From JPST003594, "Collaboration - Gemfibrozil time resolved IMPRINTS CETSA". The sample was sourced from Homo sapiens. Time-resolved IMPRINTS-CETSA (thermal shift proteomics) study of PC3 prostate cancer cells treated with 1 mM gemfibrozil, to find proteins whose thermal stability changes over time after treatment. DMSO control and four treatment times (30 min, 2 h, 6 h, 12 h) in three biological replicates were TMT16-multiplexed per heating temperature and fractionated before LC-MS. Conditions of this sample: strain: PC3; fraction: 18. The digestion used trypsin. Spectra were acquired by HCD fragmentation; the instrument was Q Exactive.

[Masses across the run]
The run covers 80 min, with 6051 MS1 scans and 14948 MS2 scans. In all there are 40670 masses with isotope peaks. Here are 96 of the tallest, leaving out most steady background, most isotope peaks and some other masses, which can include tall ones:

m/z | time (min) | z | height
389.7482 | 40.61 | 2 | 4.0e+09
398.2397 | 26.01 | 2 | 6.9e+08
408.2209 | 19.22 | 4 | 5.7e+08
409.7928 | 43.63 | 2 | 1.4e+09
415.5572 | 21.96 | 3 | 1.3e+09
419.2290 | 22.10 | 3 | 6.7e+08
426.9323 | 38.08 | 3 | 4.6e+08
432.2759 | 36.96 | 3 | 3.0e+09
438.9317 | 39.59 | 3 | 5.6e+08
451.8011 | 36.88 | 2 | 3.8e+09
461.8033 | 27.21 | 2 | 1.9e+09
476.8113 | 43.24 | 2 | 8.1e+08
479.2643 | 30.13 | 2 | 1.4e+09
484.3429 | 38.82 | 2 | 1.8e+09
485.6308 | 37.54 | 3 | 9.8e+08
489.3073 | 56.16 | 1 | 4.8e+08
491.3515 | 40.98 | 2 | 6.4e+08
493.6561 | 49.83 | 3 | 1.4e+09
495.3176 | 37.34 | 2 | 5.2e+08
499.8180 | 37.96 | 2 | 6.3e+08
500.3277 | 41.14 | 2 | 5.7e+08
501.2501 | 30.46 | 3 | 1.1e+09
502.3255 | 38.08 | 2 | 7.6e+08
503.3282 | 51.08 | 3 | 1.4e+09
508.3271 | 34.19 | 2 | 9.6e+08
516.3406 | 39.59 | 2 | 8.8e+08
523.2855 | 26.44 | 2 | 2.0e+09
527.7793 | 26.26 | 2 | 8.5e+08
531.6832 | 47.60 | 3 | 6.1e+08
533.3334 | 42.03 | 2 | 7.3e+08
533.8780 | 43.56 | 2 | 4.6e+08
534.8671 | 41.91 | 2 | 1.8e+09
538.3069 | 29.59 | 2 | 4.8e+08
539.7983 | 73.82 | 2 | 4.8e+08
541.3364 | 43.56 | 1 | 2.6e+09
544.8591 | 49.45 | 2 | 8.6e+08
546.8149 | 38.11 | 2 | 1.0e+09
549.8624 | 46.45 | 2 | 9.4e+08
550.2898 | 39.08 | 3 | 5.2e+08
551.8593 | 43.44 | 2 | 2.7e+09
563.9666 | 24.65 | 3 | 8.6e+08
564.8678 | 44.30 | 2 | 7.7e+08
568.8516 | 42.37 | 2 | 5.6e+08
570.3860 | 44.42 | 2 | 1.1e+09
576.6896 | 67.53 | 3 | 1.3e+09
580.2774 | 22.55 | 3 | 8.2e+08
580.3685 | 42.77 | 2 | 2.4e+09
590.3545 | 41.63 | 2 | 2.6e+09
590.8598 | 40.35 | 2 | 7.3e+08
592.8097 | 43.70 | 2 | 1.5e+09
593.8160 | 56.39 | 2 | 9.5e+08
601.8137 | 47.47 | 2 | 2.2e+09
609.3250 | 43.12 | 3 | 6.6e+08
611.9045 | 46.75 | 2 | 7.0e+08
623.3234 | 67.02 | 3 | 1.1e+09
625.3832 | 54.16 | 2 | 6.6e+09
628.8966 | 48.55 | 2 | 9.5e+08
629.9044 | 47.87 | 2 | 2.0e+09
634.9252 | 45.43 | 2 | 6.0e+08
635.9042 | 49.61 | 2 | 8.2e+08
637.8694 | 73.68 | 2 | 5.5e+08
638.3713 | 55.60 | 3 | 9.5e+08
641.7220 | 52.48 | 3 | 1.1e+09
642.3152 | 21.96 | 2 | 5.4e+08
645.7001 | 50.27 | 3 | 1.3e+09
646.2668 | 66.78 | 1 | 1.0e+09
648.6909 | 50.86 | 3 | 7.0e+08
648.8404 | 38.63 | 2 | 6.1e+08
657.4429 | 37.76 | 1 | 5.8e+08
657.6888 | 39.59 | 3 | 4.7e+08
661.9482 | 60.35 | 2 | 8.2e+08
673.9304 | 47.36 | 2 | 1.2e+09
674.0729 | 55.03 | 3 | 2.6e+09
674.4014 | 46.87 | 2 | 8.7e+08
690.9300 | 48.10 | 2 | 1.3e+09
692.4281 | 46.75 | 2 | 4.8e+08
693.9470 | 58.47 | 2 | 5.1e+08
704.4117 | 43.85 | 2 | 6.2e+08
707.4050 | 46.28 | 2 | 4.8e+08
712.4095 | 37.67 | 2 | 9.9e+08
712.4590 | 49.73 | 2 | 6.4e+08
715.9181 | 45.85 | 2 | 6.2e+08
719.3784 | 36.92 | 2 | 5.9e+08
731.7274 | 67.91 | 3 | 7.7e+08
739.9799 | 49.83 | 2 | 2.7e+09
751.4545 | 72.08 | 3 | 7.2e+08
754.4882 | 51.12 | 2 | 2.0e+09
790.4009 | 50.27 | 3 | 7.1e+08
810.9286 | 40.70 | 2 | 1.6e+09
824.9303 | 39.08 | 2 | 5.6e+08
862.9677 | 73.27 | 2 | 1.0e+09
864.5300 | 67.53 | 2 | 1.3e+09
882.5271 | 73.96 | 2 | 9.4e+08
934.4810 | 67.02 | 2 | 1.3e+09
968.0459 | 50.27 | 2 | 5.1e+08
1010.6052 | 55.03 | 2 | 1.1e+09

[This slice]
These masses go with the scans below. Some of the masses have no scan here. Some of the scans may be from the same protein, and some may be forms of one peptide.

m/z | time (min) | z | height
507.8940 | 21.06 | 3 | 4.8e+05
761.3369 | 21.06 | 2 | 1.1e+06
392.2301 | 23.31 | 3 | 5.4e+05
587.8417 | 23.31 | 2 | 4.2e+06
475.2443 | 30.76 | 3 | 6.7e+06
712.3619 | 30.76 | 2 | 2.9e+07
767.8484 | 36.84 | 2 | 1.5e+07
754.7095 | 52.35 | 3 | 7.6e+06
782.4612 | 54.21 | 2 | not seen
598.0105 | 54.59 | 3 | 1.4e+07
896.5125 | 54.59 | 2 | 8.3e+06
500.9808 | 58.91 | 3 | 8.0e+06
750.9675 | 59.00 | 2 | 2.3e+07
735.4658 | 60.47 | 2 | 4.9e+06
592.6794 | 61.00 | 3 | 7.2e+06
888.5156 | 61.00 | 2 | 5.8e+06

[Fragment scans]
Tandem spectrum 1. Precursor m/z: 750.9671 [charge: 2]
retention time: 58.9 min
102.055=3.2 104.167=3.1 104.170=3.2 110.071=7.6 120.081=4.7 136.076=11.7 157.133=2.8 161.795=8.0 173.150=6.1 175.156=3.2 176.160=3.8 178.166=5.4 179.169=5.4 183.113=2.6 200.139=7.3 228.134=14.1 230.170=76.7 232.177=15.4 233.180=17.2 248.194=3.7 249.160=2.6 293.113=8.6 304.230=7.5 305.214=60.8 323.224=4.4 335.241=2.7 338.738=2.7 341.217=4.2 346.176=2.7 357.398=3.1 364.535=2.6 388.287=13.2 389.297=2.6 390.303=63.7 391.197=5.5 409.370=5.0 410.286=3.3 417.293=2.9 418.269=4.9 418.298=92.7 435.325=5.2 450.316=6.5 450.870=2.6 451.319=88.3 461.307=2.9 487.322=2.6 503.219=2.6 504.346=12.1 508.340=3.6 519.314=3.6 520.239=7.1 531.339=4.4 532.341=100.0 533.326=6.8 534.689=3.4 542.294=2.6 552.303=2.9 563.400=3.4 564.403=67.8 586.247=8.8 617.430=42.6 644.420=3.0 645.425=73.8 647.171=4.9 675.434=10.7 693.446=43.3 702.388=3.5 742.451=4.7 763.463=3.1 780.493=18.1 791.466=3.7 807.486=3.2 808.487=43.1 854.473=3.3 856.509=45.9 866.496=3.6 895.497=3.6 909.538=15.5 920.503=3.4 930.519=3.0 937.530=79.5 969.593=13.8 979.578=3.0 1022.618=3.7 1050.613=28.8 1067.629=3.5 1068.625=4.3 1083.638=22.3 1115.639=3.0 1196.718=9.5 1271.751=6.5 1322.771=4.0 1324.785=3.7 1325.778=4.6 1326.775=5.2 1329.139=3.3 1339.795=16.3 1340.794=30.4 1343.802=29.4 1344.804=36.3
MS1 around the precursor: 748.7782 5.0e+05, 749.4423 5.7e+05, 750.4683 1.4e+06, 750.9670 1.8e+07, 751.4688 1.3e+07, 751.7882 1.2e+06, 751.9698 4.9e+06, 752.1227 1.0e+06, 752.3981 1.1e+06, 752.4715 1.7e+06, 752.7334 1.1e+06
Suggested sequence: (tmtpro)-LNLYELK(tmtpro) (0.99)
Peak labels:
  102.055 E immonium
  136.076 Y immonium
  200.139 internal NL-CO
  228.134 internal NL
  293.113 internal YE
  305.214 cleaved tag
  390.303 a1
  391.197 internal NLY
  418.298 b1
  451.319 y1
  504.346 a2
  520.239 internal NLYE
  532.341 b2
  564.403 y2
  617.430 a3
  645.425 b3
  675.434 y3-H2O
  693.446 y3
  742.451 p-NH3^2
  780.493 a4
  791.466 b4-NH3
  808.487 b4
  856.509 y4
  909.538 a5
  920.503 b5-NH3
  937.530 b5
  969.593 y5
  1022.618 a6
  1050.613 b6
  1083.638 y6

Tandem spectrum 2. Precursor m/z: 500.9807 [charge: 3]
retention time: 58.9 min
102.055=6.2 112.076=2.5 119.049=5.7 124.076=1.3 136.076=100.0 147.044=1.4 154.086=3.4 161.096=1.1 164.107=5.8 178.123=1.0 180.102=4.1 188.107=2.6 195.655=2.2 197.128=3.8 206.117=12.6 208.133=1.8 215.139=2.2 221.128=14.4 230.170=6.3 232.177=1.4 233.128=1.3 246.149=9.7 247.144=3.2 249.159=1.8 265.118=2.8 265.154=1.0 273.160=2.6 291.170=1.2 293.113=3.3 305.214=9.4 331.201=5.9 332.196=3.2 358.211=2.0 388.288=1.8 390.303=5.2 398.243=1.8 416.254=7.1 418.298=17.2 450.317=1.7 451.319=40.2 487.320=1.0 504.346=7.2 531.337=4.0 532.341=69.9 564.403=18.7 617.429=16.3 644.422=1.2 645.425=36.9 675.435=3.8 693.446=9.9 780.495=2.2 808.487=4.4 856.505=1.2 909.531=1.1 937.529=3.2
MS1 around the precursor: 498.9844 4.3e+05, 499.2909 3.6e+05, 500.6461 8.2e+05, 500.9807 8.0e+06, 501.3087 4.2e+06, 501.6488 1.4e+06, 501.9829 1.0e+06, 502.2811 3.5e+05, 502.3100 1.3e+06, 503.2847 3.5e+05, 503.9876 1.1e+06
Same neutral mass as scan 1, in a different charge state and at about the same time. The peaks in common include that scan's b2, b3, b4, b5, y1, y2, y3 and y4.
Suggested sequence: (tmtpro)-LNLYELK(tmtpro) (0.98)
Peak labels:
  102.055 E immonium
  136.076 Y immonium
  265.118 internal YE-CO
  293.113 internal YE
  305.214 cleaved tag
  390.303 a1
  418.298 b1
  451.319 y1
  504.346 a2
  532.341 b2
  564.403 y2
  617.429 a3
  645.425 b3
  675.435 y3-H2O
  693.446 y3
  780.495 a4
  808.487 b4
  856.505 y4
  909.531 a5
  937.529 b5

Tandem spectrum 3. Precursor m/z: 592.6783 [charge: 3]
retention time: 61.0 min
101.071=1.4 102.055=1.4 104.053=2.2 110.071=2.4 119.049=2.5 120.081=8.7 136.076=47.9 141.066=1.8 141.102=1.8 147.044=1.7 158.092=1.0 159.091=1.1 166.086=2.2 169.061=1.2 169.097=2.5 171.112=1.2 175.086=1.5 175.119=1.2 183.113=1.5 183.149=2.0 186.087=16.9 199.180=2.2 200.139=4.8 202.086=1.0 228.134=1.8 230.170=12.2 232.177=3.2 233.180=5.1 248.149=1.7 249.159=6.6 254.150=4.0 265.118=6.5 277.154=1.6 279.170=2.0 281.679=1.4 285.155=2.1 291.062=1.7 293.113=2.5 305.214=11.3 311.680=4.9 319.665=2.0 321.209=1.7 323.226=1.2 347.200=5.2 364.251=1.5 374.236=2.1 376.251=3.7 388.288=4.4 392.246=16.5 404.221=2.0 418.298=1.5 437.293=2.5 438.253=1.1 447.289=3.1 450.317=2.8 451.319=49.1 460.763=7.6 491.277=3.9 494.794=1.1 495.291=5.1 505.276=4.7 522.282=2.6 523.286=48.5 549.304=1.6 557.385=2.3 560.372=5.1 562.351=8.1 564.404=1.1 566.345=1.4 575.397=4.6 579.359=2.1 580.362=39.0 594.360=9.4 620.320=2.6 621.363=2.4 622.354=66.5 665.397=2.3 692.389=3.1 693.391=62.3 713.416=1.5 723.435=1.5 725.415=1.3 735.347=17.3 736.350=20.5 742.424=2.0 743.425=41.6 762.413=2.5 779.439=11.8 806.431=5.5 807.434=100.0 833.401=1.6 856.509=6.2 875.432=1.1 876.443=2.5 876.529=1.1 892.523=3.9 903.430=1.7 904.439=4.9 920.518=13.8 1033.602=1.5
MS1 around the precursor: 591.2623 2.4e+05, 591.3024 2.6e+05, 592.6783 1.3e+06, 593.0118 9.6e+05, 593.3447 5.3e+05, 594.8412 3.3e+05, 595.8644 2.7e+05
Suggested sequence: (tmtpro)-SMVANLLYEK(tmtpro) (0.99)
Peak labels:
  102.055 E immonium
  104.053 M immonium
  136.076 Y immonium
  158.092 internal AN-CO
  171.112 internal VA
  186.087 internal AN
  200.139 internal NL-CO
  228.134 internal NL
  249.159 internal LY-CO
  265.118 internal YE-CO
  277.154 internal LY
  281.679 y2-H2O^2
  285.155 internal VAN
  293.113 internal YE
  305.214 cleaved tag
  364.251 a1
  392.246 b1
  451.319 y1
  495.291 a2
  505.276 b2-H2O
  523.286 b2
  562.351 y2-H2O
  580.362 y2
  594.360 a3
  622.354 b3
  665.397 a4
  693.391 b4
  725.415 y3-H2O
  743.425 y3
  779.439 a5
  807.434 b5
  856.509 y4
  892.523 a6
  920.518 b6
  1033.602 b7

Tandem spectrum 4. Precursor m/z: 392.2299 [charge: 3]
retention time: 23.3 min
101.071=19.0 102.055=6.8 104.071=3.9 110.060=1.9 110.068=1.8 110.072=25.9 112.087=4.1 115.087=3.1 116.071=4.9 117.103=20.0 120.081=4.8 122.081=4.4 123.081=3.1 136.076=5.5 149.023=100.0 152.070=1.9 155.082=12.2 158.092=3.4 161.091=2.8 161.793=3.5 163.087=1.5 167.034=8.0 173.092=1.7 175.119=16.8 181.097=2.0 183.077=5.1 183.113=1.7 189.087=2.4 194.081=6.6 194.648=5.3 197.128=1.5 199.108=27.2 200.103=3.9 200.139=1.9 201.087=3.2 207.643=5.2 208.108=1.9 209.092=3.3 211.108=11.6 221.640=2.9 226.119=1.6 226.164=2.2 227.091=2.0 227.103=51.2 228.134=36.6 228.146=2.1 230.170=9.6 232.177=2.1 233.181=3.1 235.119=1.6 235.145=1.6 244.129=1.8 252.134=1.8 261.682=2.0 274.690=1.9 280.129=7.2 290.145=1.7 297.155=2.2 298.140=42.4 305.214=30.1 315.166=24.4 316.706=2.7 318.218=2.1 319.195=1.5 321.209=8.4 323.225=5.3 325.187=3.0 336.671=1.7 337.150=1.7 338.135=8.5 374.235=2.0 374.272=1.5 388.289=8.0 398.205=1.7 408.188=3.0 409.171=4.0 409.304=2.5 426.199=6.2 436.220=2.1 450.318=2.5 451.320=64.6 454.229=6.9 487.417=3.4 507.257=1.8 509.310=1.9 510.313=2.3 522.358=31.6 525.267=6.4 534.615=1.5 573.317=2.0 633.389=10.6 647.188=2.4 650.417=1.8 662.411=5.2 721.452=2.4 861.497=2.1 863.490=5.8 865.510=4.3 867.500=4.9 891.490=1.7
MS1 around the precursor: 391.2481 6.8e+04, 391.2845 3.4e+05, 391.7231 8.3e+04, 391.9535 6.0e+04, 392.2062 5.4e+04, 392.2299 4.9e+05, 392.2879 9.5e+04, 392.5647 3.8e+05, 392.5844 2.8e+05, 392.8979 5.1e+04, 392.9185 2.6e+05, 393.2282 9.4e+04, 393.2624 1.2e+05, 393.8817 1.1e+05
Suggested sequence: VQPEAQAK(tmtpro) (0.99)
Peak labels:
  101.071 Q immonium
  102.055 E immonium
  200.139 a2
  211.108 b2-NH3
  226.164 y1^2
  228.134 b2
  261.682 y2^2
  280.129 internal PEA-H2O
  298.140 internal PEA
  305.214 cleaved tag
  325.187 b3
  426.199 internal QPEA
  436.220 b4-H2O
  451.320 y1
  454.229 b4
  507.257 b5-H2O
  522.358 y2
  525.267 b5
  633.389 y3-NH3
  650.417 y3
  721.452 y4

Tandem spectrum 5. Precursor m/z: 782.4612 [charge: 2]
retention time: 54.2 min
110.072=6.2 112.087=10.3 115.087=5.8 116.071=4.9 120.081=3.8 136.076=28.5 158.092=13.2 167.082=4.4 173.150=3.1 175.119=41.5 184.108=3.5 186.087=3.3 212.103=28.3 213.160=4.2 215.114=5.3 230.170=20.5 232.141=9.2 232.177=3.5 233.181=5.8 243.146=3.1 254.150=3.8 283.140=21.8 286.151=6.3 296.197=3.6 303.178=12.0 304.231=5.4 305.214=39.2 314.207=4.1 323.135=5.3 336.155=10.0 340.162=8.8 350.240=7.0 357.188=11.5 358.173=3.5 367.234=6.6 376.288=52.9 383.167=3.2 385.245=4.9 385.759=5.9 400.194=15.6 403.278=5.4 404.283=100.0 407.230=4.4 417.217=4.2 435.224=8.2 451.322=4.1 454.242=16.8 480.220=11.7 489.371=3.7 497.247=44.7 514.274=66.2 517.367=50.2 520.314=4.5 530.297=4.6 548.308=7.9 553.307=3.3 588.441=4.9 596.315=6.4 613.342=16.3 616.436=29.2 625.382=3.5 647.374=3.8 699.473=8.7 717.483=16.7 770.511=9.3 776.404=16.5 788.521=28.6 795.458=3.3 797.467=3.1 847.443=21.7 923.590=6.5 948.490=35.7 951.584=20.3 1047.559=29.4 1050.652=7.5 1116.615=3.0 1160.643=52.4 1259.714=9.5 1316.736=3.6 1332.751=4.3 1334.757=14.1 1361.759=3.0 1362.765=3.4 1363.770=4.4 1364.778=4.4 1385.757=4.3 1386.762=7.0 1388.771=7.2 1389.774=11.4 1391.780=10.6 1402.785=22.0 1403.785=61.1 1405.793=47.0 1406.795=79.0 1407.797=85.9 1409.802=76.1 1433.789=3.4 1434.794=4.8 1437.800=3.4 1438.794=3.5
Suggested sequence: (tmtpro)-VLVTAYVPNAGR (0.99)
Peak labels:
  112.087 R-NH3 immonium
  136.076 Y immonium
  158.092 y1-NH3
  175.119 y1
  184.108 internal PN-CO
  186.087 internal NA
  212.103 internal PN
  213.160 internal LV
  215.114 y2-NH3
  232.141 y2
  283.140 internal PNA
  286.151 y3-NH3
  296.197 internal LVT-H2O
  303.178 y3
  305.214 cleaved tag
  314.207 internal LVT
  336.155 internal TAY
  340.162 internal PNAG
  376.288 a1
  385.245 internal LVTA
  400.194 y4-NH3
  404.283 b1
  417.217 y4
  435.224 internal VTAY
  489.371 a2
  497.247 y5-NH3
  514.274 y5
  517.367 b2
  588.441 a3
  596.315 y6-NH3
  613.342 y6
  616.436 b3
  699.473 b4-H2O
  717.483 b4
  770.511 b5-H2O
  776.404 y7
  788.521 b5
  847.443 y8
  923.590 a6
  948.490 y9
  951.584 b6
  1047.559 y10
  1050.652 b7
  1160.643 y11

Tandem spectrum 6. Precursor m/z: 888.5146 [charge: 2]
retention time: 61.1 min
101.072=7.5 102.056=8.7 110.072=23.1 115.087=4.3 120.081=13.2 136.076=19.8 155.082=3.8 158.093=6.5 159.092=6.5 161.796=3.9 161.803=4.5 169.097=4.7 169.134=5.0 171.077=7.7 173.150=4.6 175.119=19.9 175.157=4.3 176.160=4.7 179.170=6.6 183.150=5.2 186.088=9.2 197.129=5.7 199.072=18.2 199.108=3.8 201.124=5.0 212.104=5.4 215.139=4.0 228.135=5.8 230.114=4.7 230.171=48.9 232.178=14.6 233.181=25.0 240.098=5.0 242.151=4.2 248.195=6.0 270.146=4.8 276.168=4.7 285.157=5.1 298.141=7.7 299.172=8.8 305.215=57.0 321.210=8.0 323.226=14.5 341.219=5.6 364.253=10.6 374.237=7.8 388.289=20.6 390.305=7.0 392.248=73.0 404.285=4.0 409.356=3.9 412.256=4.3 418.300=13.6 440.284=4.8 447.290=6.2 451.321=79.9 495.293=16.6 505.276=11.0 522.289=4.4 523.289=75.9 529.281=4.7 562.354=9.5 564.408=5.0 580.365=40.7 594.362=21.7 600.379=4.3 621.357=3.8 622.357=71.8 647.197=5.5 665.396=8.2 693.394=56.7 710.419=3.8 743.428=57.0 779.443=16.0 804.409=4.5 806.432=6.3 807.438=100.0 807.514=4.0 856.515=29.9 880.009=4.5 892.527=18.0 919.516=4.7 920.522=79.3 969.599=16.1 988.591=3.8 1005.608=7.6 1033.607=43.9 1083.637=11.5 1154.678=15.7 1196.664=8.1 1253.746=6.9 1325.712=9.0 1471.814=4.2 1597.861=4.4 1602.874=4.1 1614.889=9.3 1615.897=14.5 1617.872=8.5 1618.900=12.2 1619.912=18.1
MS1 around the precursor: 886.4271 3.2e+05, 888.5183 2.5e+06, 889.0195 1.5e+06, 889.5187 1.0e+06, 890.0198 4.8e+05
The same neutral mass as scan 3, at another charge and at about the same time. Shared peaks include scan 3's b4, b5, b6, b7, y1, y2, y3 and y4.
Suggested sequence: (tmtpro)-SMVANLLYEK(tmtpro) (0.99)
Peak labels:
  102.056 E immonium
  136.076 Y immonium
  158.093 internal AN-CO
  186.088 internal AN
  228.135 internal NL
  285.157 internal VAN
  299.172 internal ANL
  305.215 cleaved tag
  341.219 internal NLL
  364.253 a1
  392.248 b1
  412.256 internal ANLL
  451.321 y1
  495.293 a2
  505.276 b2-H2O
  523.289 b2
  562.354 y2-H2O
  580.365 y2
  594.362 a3
  622.357 b3
  665.396 a4
  693.394 b4
  743.428 y3
  779.443 a5
  807.438 b5
  856.515 y4
  880.009 p-NH3^2
  892.527 a6
  920.522 b6
  969.599 y5
  1005.608 a7
  1033.607 b7
  1083.637 y6
  1154.678 y7
  1196.664 b8
  1253.746 y8
  1325.712 b9

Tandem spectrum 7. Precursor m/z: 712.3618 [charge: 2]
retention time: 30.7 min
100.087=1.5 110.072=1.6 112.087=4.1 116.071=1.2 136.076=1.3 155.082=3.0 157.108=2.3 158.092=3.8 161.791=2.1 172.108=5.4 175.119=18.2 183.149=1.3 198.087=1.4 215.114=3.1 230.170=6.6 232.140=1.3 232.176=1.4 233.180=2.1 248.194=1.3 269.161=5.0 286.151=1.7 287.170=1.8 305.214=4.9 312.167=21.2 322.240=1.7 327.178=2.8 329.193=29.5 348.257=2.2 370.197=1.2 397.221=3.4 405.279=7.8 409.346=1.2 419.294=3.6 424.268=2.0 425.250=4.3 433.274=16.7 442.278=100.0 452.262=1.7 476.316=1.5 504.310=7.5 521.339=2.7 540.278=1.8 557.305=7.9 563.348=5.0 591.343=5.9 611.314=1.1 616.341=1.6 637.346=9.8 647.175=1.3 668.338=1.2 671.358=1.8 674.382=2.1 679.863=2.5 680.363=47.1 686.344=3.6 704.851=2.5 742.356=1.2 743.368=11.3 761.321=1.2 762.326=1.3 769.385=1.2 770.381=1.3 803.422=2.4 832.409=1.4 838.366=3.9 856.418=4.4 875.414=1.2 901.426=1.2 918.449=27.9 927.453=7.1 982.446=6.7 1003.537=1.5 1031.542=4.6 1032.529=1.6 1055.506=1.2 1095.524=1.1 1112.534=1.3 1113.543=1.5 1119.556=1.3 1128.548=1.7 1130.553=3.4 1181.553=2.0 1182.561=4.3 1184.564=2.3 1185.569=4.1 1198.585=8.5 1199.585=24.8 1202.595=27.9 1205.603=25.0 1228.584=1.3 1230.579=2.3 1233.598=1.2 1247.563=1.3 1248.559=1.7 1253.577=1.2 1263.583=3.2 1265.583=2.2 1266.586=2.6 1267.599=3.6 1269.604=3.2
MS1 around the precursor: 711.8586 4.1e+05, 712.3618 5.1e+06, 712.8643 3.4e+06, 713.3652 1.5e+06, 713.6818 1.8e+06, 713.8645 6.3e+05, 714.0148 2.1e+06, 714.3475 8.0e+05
Suggested sequence: (tmtpro)-QASM(ox)EDIPGR (0.99)
Peak labels:
  112.087 R-NH3 immonium
  155.082 internal PG
  157.108 y1-H2O
  158.092 y1-NH3
  175.119 y1
  215.114 y2-NH3
  232.140 y2
  305.214 cleaved tag
  312.167 y3-NH3
  329.193 y3
  405.279 a1
  424.268 y4-H2O
  425.250 y4-NH3
  433.274 b1
  442.278 y4
  476.316 a2
  504.310 b2
  540.278 y5-NH3
  557.305 y5
  563.348 a3
  591.343 b3
  668.338 y6-H2O
  674.382 b4-CH4SO
  680.363 p-CH4SO^2
  686.344 y6
  769.385 y7-CH4SO
  803.422 b5-CH4SO
  856.418 y8-CH4SO
  918.449 b6-CH4SO
  927.453 y9-CH4SO
  982.446 b6
  1095.524 b7

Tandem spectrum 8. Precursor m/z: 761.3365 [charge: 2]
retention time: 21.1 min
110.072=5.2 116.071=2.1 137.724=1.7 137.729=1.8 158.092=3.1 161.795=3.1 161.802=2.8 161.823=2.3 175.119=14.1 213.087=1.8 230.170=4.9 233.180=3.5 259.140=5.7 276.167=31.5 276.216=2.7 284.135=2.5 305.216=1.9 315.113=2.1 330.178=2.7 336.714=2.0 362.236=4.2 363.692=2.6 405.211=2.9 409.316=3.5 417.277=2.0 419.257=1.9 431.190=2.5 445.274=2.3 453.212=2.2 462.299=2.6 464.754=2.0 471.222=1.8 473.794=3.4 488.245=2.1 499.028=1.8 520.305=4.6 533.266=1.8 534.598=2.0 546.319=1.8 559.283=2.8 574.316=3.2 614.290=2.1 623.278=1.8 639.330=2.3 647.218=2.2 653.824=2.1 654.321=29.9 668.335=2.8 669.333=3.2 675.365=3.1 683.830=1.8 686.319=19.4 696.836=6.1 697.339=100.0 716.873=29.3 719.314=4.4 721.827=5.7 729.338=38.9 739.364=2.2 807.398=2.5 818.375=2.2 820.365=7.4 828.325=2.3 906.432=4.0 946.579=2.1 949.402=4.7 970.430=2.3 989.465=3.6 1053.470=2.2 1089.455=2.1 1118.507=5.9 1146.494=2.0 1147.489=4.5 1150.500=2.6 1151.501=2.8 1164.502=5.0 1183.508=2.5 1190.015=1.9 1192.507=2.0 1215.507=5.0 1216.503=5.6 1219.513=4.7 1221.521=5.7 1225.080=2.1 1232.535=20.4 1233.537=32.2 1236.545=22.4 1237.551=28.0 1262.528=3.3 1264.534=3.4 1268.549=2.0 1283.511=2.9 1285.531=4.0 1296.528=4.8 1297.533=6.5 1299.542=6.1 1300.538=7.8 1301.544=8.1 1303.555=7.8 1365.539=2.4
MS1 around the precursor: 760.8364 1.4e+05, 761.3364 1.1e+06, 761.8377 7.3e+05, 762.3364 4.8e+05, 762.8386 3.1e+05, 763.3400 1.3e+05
Suggested sequence: (tmtpro)-GM(ox)ETC(cam)AM(ox)ETR (0.90)
Peak labels:
  158.092 y1-NH3
  175.119 y1
  259.140 y2-NH3
  276.167 y2
  305.216 cleaved tag
  362.236 b1
  405.211 y3
  445.274 b2-CH4SO
  488.245 y4-CH4SO
  559.283 y5-CH4SO
  574.316 b3-CH4SO
  623.278 y5
  675.365 b4-CH4SO
  719.314 y6-CH4SO
  729.338 p-CH4SO^2
  739.364 b4
  820.365 y7-CH4SO
  906.432 b6-CH4SO
  949.402 y8-CH4SO
  970.430 b6
  1053.470 b7-CH4SO

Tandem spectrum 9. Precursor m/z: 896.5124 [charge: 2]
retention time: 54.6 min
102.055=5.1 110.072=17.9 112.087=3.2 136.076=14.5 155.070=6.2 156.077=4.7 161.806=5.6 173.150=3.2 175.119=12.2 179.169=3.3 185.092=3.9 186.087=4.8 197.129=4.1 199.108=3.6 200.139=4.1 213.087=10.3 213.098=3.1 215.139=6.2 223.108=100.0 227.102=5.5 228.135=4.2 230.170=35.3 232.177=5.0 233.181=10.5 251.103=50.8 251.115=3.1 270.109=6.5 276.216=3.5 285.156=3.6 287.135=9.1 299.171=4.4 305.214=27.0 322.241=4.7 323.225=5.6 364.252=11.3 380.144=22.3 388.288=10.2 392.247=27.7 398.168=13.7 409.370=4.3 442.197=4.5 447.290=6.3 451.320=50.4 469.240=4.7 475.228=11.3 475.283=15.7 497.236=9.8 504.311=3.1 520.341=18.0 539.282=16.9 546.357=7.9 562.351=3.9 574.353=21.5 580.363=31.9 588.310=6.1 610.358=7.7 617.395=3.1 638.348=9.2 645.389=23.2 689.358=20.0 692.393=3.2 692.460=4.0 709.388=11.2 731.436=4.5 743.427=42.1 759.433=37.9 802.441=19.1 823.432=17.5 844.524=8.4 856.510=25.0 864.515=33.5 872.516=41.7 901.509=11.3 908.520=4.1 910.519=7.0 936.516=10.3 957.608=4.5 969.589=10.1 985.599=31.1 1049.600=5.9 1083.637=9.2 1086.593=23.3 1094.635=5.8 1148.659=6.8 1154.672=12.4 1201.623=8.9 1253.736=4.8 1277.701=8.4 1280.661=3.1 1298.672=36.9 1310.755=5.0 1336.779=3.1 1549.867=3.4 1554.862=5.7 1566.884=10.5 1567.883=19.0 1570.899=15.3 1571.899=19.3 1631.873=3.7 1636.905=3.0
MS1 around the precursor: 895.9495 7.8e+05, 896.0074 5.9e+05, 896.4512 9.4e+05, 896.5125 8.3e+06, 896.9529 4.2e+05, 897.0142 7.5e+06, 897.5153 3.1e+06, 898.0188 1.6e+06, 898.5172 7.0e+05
Compared with scan 6, this peptide measures about 16.00 Da heavier. Shared peaks include scan 6's y1, y2, y3, y4, y5, y6, y7 and y8. Shifted by that mass: that scan's b2 to 539.282, b3 to 638.348, b4 to 709.388, b5 to 823.432, b6 to 936.516.
Suggested sequence: (tmtpro)-SM(ox)VANLLYEK(tmtpro) (0.99)
Peak labels:
  102.055 E immonium
  136.076 Y immonium
  285.156 internal VAN
  299.171 internal ANL
  305.214 cleaved tag
  364.252 a1
  392.247 b1
  451.320 y1
  475.283 b2-CH4SO
  539.282 b2
  562.351 y2-H2O
  574.353 b3-CH4SO
  580.363 y2
  610.358 a3
  638.348 b3
  645.389 b4-CH4SO
  709.388 b4
  743.427 y3
  759.433 b5-CH4SO
  823.432 b5
  856.510 y4
  864.515 p-CH4SO^2
  872.516 b6-CH4SO
  908.520 a6
  936.516 b6
  969.589 y5
  985.599 b7-CH4SO
  1049.600 b7
  1083.637 y6
  1148.659 b8-CH4SO
  1154.672 y7
  1253.736 y8
  1277.701 b9-CH4SO
  1336.779 y9-CH4SO

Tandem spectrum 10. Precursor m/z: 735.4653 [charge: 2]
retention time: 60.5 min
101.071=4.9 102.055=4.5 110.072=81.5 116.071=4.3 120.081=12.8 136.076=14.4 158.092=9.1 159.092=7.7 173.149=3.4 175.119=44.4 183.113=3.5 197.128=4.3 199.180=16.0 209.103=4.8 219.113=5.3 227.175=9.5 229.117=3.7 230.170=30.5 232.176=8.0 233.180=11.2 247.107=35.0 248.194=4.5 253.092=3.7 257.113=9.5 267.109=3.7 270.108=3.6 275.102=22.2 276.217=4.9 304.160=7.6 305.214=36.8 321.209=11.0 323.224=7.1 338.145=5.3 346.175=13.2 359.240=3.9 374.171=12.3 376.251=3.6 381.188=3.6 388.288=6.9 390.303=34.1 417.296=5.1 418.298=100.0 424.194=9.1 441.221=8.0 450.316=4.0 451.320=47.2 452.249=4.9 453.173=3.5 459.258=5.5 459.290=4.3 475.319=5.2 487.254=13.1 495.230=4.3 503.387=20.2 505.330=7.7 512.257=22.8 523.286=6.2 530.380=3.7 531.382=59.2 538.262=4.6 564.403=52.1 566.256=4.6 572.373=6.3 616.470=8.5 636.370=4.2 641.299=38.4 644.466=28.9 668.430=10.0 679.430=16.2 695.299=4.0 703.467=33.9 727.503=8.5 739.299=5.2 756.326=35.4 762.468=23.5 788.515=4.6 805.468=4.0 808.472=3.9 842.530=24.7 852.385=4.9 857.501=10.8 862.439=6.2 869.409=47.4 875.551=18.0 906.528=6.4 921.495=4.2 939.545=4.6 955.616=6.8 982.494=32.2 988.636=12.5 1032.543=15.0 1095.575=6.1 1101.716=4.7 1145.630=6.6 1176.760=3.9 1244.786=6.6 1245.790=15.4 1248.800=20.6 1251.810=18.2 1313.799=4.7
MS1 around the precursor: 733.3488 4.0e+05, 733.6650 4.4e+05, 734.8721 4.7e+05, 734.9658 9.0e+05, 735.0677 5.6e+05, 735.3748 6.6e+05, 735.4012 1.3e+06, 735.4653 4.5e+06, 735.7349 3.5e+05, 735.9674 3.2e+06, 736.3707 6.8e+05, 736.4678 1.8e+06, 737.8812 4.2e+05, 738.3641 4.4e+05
Suggested sequence: (tmtpro)-LILM(ox)DLK(tmtpro) (0.99)
Peak labels:
  305.214 cleaved tag
  390.303 a1
  418.298 b1
  451.320 y1
  503.387 a2
  531.382 b2
  564.403 y2
  616.470 a3
  644.466 b3
  679.430 y3
  703.467 p-CH4SO^2
  727.503 b4-CH4SO
  762.468 y4-CH4SO
  842.530 b5-CH4SO
  875.551 y5-CH4SO
  906.528 b5
  939.545 y5
  955.616 b6-CH4SO
  988.636 y6-CH4SO

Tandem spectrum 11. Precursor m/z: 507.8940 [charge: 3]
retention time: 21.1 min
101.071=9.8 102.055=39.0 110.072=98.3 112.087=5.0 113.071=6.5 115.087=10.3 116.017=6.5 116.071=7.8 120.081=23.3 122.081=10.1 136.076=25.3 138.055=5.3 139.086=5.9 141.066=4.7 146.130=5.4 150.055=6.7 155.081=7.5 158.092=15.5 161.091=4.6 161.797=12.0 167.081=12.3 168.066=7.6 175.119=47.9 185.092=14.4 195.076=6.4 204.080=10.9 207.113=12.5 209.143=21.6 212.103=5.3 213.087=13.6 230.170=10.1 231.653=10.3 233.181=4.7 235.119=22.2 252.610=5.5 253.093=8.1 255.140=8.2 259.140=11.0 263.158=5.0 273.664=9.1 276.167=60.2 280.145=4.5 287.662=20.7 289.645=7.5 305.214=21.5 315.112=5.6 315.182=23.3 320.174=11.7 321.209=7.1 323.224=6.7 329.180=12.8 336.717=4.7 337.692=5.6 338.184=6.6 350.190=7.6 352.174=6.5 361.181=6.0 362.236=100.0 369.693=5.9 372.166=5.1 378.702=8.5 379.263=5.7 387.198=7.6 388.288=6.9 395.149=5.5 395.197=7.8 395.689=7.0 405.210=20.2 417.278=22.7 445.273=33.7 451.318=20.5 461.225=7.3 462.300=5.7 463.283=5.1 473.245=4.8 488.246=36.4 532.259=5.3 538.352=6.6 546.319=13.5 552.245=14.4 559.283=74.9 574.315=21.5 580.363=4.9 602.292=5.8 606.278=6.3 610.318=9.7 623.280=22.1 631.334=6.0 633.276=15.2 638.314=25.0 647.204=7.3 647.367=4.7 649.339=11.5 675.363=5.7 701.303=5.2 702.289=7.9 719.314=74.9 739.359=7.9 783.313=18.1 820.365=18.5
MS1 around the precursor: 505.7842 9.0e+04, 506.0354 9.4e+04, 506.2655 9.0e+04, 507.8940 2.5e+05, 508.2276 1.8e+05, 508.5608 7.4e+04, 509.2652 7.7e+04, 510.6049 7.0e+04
Same neutral mass as scan 8, at another charge and at about the same time. The peaks in common include that scan's b1, b4, y1, y2, y3 and y5.
Suggested sequence: (tmtpro)-GM(ox)ETC(cam)AM(ox)ETR (0.99)
Peak labels:
  102.055 E immonium
  112.087 R-NH3 immonium
  158.092 y1-NH3
  175.119 y1
  259.140 y2-NH3
  276.167 y2
  305.214 cleaved tag
  362.236 b1
  387.198 y3-H2O
  405.210 y3
  445.273 b2-CH4SO
  488.246 y4-CH4SO
  552.245 y4
  559.283 y5-CH4SO
  574.315 b3-CH4SO
  610.318 a3
  623.280 y5
  638.314 b3
  675.363 b4-CH4SO
  719.314 y6-CH4SO
  739.359 b4
  783.313 y6
  820.365 y7-CH4SO

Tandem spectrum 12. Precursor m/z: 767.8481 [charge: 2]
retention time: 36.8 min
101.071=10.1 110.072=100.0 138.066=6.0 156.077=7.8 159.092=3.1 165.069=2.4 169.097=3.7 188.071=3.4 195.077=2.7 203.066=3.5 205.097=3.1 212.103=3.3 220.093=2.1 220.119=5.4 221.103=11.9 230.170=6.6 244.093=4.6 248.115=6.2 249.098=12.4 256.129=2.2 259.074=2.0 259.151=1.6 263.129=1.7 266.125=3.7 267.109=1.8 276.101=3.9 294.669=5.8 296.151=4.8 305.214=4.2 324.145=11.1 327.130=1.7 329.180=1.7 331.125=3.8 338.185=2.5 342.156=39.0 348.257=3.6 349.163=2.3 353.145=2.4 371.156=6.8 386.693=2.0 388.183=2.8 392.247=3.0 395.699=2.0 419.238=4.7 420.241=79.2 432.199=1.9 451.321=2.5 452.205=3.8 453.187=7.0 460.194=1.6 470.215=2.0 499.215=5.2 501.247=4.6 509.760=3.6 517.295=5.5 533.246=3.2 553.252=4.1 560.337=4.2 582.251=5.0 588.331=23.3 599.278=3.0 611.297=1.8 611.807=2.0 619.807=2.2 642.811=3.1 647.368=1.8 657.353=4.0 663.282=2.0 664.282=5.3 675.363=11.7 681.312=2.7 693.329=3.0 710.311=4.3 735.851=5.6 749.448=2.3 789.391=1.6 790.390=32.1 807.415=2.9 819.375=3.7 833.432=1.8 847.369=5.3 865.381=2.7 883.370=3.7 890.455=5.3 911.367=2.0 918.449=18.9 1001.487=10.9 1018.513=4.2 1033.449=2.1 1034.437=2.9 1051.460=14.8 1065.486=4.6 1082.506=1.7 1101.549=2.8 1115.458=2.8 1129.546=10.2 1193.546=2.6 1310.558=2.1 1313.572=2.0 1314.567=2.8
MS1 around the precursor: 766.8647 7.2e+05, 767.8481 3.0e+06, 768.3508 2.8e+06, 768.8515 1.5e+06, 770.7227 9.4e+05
Suggested sequence: (tmtpro)-DPASDQM(ox)QHW (0.99)
Peak labels:
  101.071 Q immonium
  110.072 H immonium
  159.092 W immonium
  169.097 internal PA
  203.066 internal SD
  205.097 y1
  244.093 internal DQ
  256.129 internal PAS
  266.125 internal QH
  276.101 internal QM(ox)
  305.214 cleaved tag
  324.145 y2-H2O
  331.125 internal SDQ
  342.156 y2
  371.156 internal PASD
  392.247 a1
  420.241 b1
  452.205 y3-H2O
  453.187 y3-NH3
  470.215 y3
  499.215 internal PASDQ
  517.295 b2
  553.252 y4-CH4SO
  560.337 a3
  588.331 b3
  647.368 a4
  657.353 b4-H2O
  675.363 b4
  681.312 y5-CH4SO
  735.851 p-CH4SO^2
  790.390 b5
  883.370 y7-CH4SO
  890.455 a6
  918.449 b6
  1001.487 b7-CH4SO
  1051.460 y9-CH4SO
  1065.486 b7
  1115.458 y9
  1129.546 b8-CH4SO
  1193.546 b8
  1313.572 b9-NH3
  1314.567 b9-NH3 M+1

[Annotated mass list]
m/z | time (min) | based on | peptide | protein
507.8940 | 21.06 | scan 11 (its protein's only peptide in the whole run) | (tmtpro)-GM(ox)ETC(cam)AM(ox)ETR | CSTF2T (rests on one peptide)
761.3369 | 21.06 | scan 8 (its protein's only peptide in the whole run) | (tmtpro)-GM(ox)ETC(cam)AM(ox)ETR | CSTF2T (rests on one peptide)
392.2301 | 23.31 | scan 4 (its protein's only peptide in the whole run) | VQPEAQAK(tmtpro) | PSME1 (rests on one peptide)
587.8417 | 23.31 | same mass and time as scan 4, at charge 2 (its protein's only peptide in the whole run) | VQPEAQAK(tmtpro) | PSME1 (rests on one peptide)
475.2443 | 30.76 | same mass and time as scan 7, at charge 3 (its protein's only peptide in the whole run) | (tmtpro)-QASM(ox)EDIPGR | LXN (rests on one peptide)
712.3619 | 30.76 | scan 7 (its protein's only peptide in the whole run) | (tmtpro)-QASM(ox)EDIPGR | LXN (rests on one peptide)
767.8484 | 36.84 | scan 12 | (tmtpro)-DPASDQM(ox)QHW | CAT
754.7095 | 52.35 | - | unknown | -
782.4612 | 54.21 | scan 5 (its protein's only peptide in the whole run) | (tmtpro)-VLVTAYVPNAGR | APEX1 (rests on one peptide)
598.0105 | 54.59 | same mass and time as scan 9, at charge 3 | (tmtpro)-SM(ox)VANLLYEK(tmtpro) | PSMB3
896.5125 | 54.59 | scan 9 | (tmtpro)-SM(ox)VANLLYEK(tmtpro) | PSMB3
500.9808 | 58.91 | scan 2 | (tmtpro)-LNLYELK(tmtpro) | PSMB3
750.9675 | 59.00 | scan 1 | (tmtpro)-LNLYELK(tmtpro) | PSMB3
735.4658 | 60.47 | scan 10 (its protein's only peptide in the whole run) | (tmtpro)-LILM(ox)DLK(tmtpro) | MSTO1 (rests on one peptide)
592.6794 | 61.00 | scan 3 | (tmtpro)-SMVANLLYEK(tmtpro) | PSMB3
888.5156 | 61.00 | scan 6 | (tmtpro)-SMVANLLYEK(tmtpro) | PSMB3

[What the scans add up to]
- Scans 1, 2, 3, 6 and 9: 2 peptides of Proteasome subunit beta type-3 (PSMB3, P49720). These scans cover residues 71-77 and 89-98 of its 205 residues.